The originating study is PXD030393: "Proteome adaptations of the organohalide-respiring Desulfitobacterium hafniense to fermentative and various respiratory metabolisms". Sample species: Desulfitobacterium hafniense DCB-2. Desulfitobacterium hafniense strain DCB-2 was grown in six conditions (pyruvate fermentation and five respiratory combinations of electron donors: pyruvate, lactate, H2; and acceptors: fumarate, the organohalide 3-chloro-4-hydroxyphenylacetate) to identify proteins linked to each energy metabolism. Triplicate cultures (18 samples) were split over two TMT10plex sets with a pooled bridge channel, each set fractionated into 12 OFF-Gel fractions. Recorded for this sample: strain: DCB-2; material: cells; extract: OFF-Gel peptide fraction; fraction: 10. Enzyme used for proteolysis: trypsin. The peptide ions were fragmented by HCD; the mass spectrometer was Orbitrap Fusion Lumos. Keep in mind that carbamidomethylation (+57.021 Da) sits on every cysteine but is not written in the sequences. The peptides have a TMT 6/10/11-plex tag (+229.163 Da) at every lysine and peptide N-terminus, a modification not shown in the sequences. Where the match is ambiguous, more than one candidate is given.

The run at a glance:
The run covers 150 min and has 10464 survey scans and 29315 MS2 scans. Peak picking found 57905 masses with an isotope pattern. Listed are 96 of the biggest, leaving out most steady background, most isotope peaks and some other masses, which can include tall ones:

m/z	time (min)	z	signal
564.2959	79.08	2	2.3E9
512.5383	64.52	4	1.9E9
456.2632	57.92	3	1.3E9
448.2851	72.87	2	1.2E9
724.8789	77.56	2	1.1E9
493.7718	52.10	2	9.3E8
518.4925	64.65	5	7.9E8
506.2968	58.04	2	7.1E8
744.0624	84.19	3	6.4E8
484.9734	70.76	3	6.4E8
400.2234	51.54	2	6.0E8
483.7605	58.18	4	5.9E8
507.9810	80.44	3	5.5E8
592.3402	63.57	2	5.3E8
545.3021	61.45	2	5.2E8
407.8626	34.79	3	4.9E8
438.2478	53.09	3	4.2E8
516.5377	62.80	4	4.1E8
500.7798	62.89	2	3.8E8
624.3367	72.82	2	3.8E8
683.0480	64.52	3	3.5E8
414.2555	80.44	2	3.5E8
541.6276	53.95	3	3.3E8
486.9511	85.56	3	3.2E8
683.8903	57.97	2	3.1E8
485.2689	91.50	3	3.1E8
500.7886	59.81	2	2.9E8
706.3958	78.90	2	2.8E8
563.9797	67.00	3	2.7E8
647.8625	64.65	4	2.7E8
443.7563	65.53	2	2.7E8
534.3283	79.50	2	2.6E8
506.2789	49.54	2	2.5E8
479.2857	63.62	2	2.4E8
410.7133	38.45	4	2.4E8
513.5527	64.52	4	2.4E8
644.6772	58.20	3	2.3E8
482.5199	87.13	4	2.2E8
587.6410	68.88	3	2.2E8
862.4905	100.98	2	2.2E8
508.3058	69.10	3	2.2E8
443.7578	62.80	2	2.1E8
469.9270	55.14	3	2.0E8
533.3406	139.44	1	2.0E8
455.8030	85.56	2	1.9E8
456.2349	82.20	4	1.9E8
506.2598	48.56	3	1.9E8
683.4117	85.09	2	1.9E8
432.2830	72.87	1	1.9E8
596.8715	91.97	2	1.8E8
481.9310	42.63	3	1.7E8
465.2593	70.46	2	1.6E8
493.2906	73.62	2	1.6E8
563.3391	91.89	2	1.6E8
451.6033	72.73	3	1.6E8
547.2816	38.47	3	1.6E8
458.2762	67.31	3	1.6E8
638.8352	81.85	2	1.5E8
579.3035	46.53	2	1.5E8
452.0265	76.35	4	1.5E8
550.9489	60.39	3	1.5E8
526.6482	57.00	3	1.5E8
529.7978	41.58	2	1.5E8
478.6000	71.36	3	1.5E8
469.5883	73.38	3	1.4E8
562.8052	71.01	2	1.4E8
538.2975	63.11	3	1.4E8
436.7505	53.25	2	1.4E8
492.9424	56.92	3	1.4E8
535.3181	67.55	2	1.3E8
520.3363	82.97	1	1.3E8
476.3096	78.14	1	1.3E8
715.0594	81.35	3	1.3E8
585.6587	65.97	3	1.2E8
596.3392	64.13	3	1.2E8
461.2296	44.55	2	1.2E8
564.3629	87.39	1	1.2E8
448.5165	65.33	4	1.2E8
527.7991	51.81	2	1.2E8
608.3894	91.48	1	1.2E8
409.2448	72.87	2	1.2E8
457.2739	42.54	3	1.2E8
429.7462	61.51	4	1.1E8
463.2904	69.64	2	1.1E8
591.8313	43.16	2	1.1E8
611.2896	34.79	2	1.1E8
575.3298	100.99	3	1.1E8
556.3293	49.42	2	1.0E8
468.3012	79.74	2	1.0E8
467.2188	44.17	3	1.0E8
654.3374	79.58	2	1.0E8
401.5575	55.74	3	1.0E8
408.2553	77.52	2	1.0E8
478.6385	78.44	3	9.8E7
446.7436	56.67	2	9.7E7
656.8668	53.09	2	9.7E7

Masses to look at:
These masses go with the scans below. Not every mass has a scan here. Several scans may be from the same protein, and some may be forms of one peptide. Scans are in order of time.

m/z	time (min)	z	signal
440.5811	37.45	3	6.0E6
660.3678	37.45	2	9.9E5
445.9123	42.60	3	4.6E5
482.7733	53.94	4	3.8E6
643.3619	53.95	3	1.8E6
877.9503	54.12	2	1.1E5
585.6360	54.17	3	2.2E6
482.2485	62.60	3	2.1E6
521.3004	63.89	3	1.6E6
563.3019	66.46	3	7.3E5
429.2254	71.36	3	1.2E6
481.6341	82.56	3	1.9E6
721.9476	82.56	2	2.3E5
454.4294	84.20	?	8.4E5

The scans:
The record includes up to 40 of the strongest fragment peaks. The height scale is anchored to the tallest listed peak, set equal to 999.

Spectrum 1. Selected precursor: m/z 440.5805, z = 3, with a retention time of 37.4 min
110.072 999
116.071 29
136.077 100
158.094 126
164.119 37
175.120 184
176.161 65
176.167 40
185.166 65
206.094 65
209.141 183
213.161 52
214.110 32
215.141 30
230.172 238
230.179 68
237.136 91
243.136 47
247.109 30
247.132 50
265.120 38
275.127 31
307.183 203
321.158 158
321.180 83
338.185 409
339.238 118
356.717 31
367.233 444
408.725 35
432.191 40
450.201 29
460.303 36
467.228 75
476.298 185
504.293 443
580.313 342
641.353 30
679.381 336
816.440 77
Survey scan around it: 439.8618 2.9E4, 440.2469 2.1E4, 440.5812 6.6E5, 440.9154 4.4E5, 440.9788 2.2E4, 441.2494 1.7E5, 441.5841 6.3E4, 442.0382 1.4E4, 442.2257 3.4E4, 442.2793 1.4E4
ID: HHHVIEYR (0.99)
Fragment assignments: 110.072: Imm-H | 136.077: Imm-Y | 158.094: y1-NH3+ | 175.120: y1+ | 185.166: internal VI-CO | 209.141: internal HV-CO | 213.161: internal VI | 215.141: internal IE-CO | 230.172: intact tag | 237.136: internal HV | 243.136: internal IE | 247.132: internal HH-CO | 275.127: internal HH | 321.158: y2-NH3+ | 321.180: b3++ | 338.185: y2+ | 339.238: a1+ | 367.233: b1+ | 408.725: y6++ | 450.201: y3-NH3+ | 467.228: y3+ | 476.298: a2+ | 504.293: b2+ | 580.313: y4+ | 641.353: b3+ | 679.381: y5+ | 816.440: y6+

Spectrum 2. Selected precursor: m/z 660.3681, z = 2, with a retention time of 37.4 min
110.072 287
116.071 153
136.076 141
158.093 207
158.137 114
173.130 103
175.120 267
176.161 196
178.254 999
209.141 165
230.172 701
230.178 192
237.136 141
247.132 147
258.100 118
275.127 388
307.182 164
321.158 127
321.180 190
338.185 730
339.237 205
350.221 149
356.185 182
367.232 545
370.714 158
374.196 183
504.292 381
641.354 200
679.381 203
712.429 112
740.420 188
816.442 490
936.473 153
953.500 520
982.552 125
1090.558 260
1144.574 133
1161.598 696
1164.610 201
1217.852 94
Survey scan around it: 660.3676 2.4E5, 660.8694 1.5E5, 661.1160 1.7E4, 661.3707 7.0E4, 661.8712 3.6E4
Same neutral mass as scan 1, at another charge and at about the same time. Shared peaks include scan 1's b1+, b2+, b3+, y1+, y2+, y5+ and y6+.
ID: HHHVIEYR (0.99)
Fragment assignments: 110.072: Imm-H | 136.076: Imm-Y | 158.093: y1-NH3+ | 175.120: y1+ | 209.141: internal HV-CO | 230.172: intact tag | 237.136: internal HV | 247.132: internal HH-CO | 275.127: internal HH | 321.158: y2-NH3+ | 338.185: y2+ | 339.237: a1+ | 350.221: internal HVI | 367.232: b1+ | 370.714: b4++ | 374.196: internal HHV | 504.292: b2+ | 641.354: b3+ | 679.381: y5+ | 712.429: a4+ | 740.420: b4+ | 816.442: y6+ | 936.473: y7-NH3+ | 953.500: y7+ | 982.552: b6+

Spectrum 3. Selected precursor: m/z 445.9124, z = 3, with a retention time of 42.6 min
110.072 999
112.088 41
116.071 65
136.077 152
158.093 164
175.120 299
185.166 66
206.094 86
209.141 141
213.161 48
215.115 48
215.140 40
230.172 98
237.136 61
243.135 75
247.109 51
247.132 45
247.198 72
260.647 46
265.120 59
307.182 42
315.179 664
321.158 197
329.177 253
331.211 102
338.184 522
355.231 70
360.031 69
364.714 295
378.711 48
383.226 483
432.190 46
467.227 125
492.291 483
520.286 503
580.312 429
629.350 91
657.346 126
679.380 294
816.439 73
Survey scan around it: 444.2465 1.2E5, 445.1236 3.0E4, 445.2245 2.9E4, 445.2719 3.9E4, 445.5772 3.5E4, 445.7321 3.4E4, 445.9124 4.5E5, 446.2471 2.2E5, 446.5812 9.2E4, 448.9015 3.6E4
Relative to scan 2, this peptide measures about 15.99 Da heavier. Shared peaks include that scan's y1+, y2+, y5+ and y6+. Moved by the same mass, divided by the ion's charge: scan 2's b1+ to 383.226, b2+ to 520.286, b3+ to 657.346, b4++ to 378.711.
ID: H(ox)HHVIEYR (0.90)
Fragment assignments: 110.072: Imm-H | 112.088: Imm-R-NH3 | 136.077: Imm-Y | 158.093: y1-NH3+ | 175.120: y1+ | 185.166: internal VI-CO | 209.141: internal HV-CO | 213.161: internal VI | 215.140: internal IE-CO | 230.172: intact tag | 237.136: internal HV | 243.135: internal IE | 260.647: b2++ | 321.158: y2-NH3+ | 329.177: b3++ | 338.184: y2+ | 355.231: a1+ | 378.711: b4++ | 383.226: b1+ | 467.227: y3+ | 492.291: a2+ | 520.286: b2+ | 580.312: y4+ | 629.350: a3+ | 657.346: b3+ | 679.380: y5+ | 816.439: y6+

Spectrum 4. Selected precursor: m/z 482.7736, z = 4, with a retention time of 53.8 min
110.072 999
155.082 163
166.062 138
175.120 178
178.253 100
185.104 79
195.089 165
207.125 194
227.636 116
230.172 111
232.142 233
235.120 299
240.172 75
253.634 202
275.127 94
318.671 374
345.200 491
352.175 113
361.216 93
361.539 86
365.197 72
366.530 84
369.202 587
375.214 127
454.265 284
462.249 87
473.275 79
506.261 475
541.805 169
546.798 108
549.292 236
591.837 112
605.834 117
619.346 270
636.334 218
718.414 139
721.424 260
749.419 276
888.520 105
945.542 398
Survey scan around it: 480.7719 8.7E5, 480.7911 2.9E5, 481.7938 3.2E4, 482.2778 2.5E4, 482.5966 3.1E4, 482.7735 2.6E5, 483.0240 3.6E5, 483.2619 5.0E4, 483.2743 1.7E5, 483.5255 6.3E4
ID: DHPGLPHGGLVIHHGR (0.99)
Fragment assignments: 110.072: Imm-H | 155.082: internal PG | 175.120: y1+ | 185.104: y3++ | 195.089: internal HG | 207.125: internal HP-CO | 230.172: intact tag | 232.142: y2+ | 235.120: internal HP | 253.634: y4++ | 275.127: internal HH | 318.671: b4++ | 345.200: b1+ | 352.175: y3-NH3+ | 361.539: y10+++ | 365.197: internal HGGL | 366.530: b9+++ | 369.202: y3+ | 375.214: b5++ | 454.265: a2+ | 462.249: internal PHGGL | 473.275: y9++ | 506.261: y4+ | 541.805: y10++ | 549.292: b9++ | 605.834: b10++ | 619.346: y5+ | 636.334: b4+ | 718.414: y6+ | 721.424: a5+ | 749.419: b5+ | 888.520: y8+ | 945.542: y9+

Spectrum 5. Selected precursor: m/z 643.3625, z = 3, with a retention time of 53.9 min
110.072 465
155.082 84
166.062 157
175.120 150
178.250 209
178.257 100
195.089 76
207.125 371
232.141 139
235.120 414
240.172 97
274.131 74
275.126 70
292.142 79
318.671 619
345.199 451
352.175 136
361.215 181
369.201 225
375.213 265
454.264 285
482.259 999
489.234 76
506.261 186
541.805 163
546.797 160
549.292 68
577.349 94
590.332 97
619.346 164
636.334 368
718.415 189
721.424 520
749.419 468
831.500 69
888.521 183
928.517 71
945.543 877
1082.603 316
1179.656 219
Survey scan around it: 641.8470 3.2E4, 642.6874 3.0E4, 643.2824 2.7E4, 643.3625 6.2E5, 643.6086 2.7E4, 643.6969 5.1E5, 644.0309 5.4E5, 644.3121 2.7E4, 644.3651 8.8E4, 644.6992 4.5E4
The same neutral mass as scan 4, in a different charge state and at about the same time. Shared peaks include scan 4's y2+, y3+, y4+, y5+, y6+, y8+, y9+ and y10++.
ID: DHPGLPHGGLVIHHGR (0.99)
Fragment assignments: 110.072: Imm-H | 155.082: internal PG | 175.120: y1+ | 195.089: internal HG | 207.125: internal HP-CO | 232.141: y2+ | 235.120: internal HP | 275.126: internal HH | 292.142: internal HPG | 318.671: b4++ | 345.199: b1+ | 352.175: y3-NH3+ | 369.201: y3+ | 375.213: b5++ | 454.264: a2+ | 482.259: b2+ | 489.234: y4-NH3+ | 506.261: y4+ | 541.805: y10++ | 549.292: b9++ | 590.332: y11++ | 619.346: y5+ | 636.334: b4+ | 718.415: y6+ | 721.424: a5+ | 749.419: b5+ | 831.500: y7+ | 888.521: y8+ | 928.517: y9-NH3+ | 945.543: y9+ | 1082.603: y10+ | 1179.656: y11+

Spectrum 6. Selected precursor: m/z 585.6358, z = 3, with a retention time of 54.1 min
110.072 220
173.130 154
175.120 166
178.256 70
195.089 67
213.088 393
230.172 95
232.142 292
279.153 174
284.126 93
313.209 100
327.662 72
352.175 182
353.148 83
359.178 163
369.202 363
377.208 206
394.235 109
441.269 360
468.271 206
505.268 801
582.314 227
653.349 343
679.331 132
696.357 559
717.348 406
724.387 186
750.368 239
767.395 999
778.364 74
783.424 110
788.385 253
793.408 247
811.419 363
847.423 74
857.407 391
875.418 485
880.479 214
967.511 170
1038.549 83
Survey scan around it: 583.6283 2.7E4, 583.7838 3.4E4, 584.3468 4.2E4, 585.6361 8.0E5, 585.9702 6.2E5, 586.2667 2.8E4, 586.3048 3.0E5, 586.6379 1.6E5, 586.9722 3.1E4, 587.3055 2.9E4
ID: M(ox)QPDASIANNVHGR (0.99)
Fragment assignments: 110.072: Imm-H | 175.120: y1+ | 195.089: internal HG | 213.088: internal PD | 230.172: intact tag | 232.142: y2+ | 284.126: internal PDA | 352.175: y3-NH3+ | 369.202: y3+ | 377.208: b1+ | 441.269: b2-CH4SO+ | 468.271: y4+ | 505.268: b2+ | 582.314: y5+ | 653.349: b4-CH4SO+ | 679.331: y6-NH3+ | 696.357: y6+ | 717.348: b4+ | 724.387: b5-CH4SO+ | 750.368: y7-NH3+ | 767.395: y7+ | 788.385: b5+ | 811.419: b6-CH4SO+ | 847.423: a6+ | 857.407: b6-H2O+ | 875.418: b6+ | 880.479: y8+ | 967.511: y9+ | 1038.549: y10+

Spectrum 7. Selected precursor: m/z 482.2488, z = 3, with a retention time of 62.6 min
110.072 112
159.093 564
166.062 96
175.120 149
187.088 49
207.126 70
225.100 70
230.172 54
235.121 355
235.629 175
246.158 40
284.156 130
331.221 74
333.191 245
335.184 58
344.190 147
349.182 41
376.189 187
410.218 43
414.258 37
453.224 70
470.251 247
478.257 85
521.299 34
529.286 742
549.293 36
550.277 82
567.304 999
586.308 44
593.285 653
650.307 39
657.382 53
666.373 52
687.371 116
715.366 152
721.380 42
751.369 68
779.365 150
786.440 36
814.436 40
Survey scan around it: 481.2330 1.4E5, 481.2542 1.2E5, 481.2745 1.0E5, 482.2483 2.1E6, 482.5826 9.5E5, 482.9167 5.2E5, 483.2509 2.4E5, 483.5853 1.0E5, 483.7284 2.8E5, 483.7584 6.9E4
ID: TM(ox)DWVPHSAR (0.99)
Fragment assignments: 110.072: Imm-H | 159.093: Imm-W | 175.120: y1+ | 207.126: internal PH-CO | 225.100: internal HS | 230.172: intact tag | 235.121: internal PH | 235.629: y4++ | 246.158: y2+ | 284.156: y5++ | 331.221: b1+ | 333.191: y3+ | 414.258: b2-CH4SO+ | 453.224: y4-NH3+ | 470.251: y4+ | 478.257: b2+ | 529.286: b3-CH4SO+ | 549.293: y5-H2O+ | 550.277: y5-NH3+ | 567.304: y5+ | 593.285: b3+ | 666.373: y6+ | 715.366: b4-CH4SO+ | 751.369: a4+ | 779.365: b4+ | 814.436: b5-CH4SO+

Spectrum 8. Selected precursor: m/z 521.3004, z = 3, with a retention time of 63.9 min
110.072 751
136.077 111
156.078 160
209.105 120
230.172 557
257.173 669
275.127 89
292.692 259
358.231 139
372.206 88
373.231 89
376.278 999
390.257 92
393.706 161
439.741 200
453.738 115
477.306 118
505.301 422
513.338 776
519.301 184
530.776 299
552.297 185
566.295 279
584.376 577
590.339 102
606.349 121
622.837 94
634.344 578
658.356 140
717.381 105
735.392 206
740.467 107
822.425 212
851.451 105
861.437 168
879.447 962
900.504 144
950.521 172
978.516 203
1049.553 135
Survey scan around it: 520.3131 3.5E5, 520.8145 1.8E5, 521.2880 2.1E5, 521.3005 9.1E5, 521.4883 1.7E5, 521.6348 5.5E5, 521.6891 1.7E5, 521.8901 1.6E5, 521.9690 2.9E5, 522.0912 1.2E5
ID: AGFETSGVAHK (0.99)
Fragment assignments: 110.072: Imm-H | 209.105: internal AH | 230.172: intact tag | 257.173: y2++ | 292.692: y3++ | 358.231: b2+ | 376.278: y1+ | 477.306: a3+ | 505.301: b3+ | 513.338: y2+ | 584.376: y3+ | 606.349: a4+ | 622.837: y10-NH3++ | 634.344: b4+ | 717.381: b5-H2O+ | 735.392: b5+ | 740.467: y5+ | 822.425: b6+ | 851.451: a7+ | 861.437: b7-H2O+ | 879.447: b7+ | 950.521: a8+ | 978.516: b8+ | 1049.553: b9+

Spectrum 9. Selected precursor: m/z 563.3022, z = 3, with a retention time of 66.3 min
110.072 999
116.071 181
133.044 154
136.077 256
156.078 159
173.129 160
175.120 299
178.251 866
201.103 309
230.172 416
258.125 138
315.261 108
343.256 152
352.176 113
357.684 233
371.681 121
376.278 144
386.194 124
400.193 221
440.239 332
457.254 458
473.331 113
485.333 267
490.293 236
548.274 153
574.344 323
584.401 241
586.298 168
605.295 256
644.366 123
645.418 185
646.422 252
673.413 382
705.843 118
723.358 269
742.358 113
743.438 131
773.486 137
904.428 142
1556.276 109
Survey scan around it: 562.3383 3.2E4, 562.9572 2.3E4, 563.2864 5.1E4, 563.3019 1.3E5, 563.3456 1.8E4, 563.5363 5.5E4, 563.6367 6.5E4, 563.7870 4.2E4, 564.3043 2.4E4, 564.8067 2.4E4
ID: IM(ox)PGVVYQDHGAR (0.99)
Fragment assignments: 110.072: Imm-H | 136.077: Imm-Y | 175.120: y1+ | 230.172: intact tag | 315.261: a1+ | 343.256: b1+ | 440.239: y4+ | 490.293: b2+ | 644.366: b4+ | 743.438: b5+

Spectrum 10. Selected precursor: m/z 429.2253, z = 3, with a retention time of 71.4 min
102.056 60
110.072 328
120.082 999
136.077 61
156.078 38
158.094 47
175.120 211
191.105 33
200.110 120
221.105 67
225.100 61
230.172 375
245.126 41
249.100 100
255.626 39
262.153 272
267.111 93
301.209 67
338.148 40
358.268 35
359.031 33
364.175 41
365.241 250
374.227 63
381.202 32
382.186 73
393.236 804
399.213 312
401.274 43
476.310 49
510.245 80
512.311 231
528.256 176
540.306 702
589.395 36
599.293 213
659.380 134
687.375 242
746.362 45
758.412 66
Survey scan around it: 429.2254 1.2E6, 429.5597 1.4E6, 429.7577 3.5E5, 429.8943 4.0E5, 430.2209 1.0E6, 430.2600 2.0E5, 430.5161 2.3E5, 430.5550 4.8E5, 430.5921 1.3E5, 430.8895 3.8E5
ID: YFFAEHSR (0.99)
Fragment assignments: 102.056: Imm-E | 110.072: Imm-H | 120.082: Imm-F | 136.077: Imm-Y | 158.094: y1-NH3+ | 175.120: y1+ | 191.105: y3-H2O++ | 200.110: y3++ | 225.100: internal HS | 230.172: intact tag | 245.126: y2-NH3+ | 249.100: internal EH-H2O | 255.626: y4-H2O++ | 262.153: y2+ | 267.111: internal EH | 338.148: internal AEH | 365.241: a1+ | 381.202: y3-H2O+ | 382.186: y3-NH3+ | 393.236: b1+ | 399.213: y3+ | 510.245: y4-H2O+ | 512.311: a2+ | 528.256: y4+ | 540.306: b2+ | 599.293: y5+ | 659.380: a3+ | 687.375: b3+ | 746.362: y6+ | 758.412: b4+

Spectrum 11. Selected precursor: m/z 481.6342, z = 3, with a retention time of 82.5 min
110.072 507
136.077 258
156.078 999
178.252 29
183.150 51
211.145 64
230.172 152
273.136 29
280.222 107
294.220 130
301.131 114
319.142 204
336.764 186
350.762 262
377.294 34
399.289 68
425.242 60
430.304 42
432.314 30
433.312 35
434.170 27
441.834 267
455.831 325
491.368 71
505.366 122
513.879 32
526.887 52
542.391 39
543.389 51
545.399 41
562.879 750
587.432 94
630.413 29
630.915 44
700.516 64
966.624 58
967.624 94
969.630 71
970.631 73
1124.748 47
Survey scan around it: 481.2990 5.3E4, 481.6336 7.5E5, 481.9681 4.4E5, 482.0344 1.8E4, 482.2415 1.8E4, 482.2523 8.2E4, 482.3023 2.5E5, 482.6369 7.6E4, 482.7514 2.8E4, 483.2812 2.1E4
ID: KLPLVDYH (0.99)
Fragment assignments: 110.072: Imm-H | 136.077: Imm-Y | 156.078: y1+ | 183.150: internal LP-CO | 211.145: internal LP | 230.172: intact tag | 294.220: b1++ | 301.131: y2-H2O+ | 319.142: y2+ | 350.762: b2++ | 399.289: b3++ | 425.242: internal PLVD | 434.170: y3+ | 455.831: b4++ | 505.366: b5++ | 562.879: b6++ | 587.432: b1+ | 700.516: b2+ | 1124.748: b6+

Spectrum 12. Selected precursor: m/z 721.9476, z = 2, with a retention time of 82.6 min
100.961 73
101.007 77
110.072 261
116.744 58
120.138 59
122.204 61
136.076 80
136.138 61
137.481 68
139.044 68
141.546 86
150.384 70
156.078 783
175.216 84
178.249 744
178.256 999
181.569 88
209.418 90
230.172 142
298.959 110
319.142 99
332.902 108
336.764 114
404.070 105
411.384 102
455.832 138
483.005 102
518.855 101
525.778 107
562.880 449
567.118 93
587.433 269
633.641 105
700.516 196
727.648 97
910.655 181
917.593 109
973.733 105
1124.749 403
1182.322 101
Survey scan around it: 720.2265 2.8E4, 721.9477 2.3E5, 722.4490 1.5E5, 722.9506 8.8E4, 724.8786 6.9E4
Same neutral mass as scan 11, in a different charge state and at about the same time. The peaks in common include scan 11's b1+, b2+, b4++, b6+, b6++, y1+ and y2+.
ID: KLPLVDYH (0.98)
Fragment assignments: 110.072: Imm-H | 136.076: Imm-Y | 156.078: y1+ | 230.172: intact tag | 319.142: y2+ | 455.832: b4++ | 562.880: b6++ | 587.433: b1+ | 700.516: b2+ | 910.655: b4+ | 1124.749: b6+

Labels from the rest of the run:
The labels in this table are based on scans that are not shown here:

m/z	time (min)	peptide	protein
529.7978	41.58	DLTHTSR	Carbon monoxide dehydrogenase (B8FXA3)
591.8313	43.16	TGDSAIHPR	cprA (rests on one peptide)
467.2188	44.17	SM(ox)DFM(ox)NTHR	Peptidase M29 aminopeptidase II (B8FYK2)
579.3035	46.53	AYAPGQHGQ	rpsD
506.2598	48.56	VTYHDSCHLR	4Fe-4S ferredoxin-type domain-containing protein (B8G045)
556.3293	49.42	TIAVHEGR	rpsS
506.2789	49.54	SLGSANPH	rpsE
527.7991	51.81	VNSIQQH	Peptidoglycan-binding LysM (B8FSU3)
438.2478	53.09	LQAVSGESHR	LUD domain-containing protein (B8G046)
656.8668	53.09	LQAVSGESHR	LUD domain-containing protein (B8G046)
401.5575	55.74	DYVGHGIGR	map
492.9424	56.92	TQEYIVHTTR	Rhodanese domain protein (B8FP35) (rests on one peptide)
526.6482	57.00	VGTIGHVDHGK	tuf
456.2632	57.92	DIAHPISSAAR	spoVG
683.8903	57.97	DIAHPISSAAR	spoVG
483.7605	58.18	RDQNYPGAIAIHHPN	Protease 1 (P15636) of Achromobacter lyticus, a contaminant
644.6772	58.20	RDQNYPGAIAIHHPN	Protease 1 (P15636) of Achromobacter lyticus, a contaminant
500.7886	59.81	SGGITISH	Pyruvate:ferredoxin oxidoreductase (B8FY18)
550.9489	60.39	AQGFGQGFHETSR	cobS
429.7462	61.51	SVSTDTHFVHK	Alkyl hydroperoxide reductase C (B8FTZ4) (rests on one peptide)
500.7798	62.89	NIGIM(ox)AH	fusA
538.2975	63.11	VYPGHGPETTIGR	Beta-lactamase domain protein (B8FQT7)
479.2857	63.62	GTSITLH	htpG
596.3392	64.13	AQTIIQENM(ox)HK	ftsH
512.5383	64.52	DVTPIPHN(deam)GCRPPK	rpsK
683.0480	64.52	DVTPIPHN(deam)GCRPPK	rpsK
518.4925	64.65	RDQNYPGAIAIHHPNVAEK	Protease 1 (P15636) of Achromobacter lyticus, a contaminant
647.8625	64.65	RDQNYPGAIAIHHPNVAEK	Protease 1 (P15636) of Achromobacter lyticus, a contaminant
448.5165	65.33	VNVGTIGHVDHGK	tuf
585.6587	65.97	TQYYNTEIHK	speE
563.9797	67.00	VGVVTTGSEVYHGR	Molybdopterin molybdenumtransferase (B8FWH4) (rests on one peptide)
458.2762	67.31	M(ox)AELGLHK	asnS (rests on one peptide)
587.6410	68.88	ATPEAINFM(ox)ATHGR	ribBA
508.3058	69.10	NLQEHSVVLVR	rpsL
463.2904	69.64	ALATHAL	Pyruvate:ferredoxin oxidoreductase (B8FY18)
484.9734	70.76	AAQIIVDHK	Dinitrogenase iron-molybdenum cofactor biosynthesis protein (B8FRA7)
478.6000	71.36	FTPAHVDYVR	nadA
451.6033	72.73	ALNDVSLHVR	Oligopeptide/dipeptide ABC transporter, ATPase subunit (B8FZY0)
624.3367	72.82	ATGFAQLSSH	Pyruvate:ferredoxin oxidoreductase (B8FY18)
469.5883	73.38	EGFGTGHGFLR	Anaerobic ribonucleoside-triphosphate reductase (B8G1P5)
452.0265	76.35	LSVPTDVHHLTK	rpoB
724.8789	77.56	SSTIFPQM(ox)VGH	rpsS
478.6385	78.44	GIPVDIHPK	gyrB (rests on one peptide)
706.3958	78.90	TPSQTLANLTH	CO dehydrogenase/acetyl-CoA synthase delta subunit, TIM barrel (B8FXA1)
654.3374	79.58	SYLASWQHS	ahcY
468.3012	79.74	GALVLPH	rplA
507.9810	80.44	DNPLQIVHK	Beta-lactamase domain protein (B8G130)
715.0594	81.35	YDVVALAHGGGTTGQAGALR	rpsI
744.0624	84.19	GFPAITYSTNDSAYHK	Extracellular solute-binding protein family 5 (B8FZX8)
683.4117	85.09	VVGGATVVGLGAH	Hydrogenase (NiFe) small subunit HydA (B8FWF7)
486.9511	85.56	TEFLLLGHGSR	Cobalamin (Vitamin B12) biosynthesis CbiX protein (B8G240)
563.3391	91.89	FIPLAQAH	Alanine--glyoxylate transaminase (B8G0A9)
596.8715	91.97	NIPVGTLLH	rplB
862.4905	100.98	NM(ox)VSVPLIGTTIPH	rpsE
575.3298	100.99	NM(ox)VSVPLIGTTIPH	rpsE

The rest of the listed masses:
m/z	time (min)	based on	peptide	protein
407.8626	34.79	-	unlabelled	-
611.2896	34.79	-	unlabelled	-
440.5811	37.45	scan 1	HHHVIEYR	Meso-diaminopimelate D-dehydrogenase (B8FZH2)
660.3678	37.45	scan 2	HHHVIEYR	Meso-diaminopimelate D-dehydrogenase (B8FZH2)
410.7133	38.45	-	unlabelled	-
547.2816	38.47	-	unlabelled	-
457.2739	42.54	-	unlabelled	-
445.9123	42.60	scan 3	H(ox)HHVIEYR	Meso-diaminopimelate D-dehydrogenase (B8FZH2)
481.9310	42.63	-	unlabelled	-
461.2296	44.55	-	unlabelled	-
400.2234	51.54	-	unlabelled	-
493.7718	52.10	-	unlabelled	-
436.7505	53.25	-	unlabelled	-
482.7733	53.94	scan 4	DHPGLPHGGLVIHHGR	Meso-diaminopimelate D-dehydrogenase (B8FZH2)
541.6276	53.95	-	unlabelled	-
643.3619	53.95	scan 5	DHPGLPHGGLVIHHGR	Meso-diaminopimelate D-dehydrogenase (B8FZH2)
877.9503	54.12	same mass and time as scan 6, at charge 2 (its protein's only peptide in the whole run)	M(ox)QPDASIANNVHGR	Efflux transporter, RND family, MFP subunit (B8FP75) (rests on one peptide)
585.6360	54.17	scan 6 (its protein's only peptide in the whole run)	M(ox)QPDASIANNVHGR	Efflux transporter, RND family, MFP subunit (B8FP75) (rests on one peptide)
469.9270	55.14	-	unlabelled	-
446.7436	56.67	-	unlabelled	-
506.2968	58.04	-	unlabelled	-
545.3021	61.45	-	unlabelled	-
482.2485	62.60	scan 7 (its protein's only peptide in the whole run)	TM(ox)DWVPHSAR	RNA polymerase, sigma 28 subunit, FliA/WhiG (B8FTP4) (rests on one peptide)
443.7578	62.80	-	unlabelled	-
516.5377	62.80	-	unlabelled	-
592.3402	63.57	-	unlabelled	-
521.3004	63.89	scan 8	AGFETSGVAHK	Molybdopterin oxidoreductase (B8FV01)
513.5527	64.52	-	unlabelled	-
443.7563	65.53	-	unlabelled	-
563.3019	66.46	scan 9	IM(ox)PGVVYQDHGAR	Molybdopterin oxidoreductase (B8FV01)
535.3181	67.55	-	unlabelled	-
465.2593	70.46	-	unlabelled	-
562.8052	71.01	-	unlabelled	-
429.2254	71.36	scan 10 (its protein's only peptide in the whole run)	YFFAEHSR	Heparan-alpha-glucosaminide N-acetyltransferase catalytic domain-containing protein (B8FY44) (rests on one peptide)
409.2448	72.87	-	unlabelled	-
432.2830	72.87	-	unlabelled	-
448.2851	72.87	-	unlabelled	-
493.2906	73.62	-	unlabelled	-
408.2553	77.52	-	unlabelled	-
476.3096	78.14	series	probably an ethoxylated polymer, one of a series with steps of C2H4O	-
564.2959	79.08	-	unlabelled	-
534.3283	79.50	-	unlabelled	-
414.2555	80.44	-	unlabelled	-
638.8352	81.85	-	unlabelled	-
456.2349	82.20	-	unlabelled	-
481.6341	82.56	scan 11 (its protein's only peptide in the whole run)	KLPLVDYH	FAD:protein FMN transferase (B8FP31) (rests on one peptide)
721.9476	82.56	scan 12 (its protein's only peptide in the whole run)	KLPLVDYH	FAD:protein FMN transferase (B8FP31) (rests on one peptide)
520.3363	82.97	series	probably an ethoxylated polymer, one of a series with steps of C2H4O	-
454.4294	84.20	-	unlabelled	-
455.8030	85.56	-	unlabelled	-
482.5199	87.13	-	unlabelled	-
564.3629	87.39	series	probably an ethoxylated polymer, one of a series with steps of C2H4O	-
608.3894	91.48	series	probably an ethoxylated polymer, one of a series with steps of C2H4O	-
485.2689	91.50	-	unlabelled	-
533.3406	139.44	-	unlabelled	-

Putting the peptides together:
- Scans 1, 2, 3, 4 and 5: 2 peptides of Meso-diaminopimelate D-dehydrogenase (Dhaf_0187, B8FZH2). These scans cover residues 244-259 and 266-273 of its 329 residues.
- Scans 8 and 9: 2 peptides of Molybdopterin oxidoreductase (Dhaf_0581, B8FV01). These scans cover residues 592-602 and 769-781 of its 856 residues.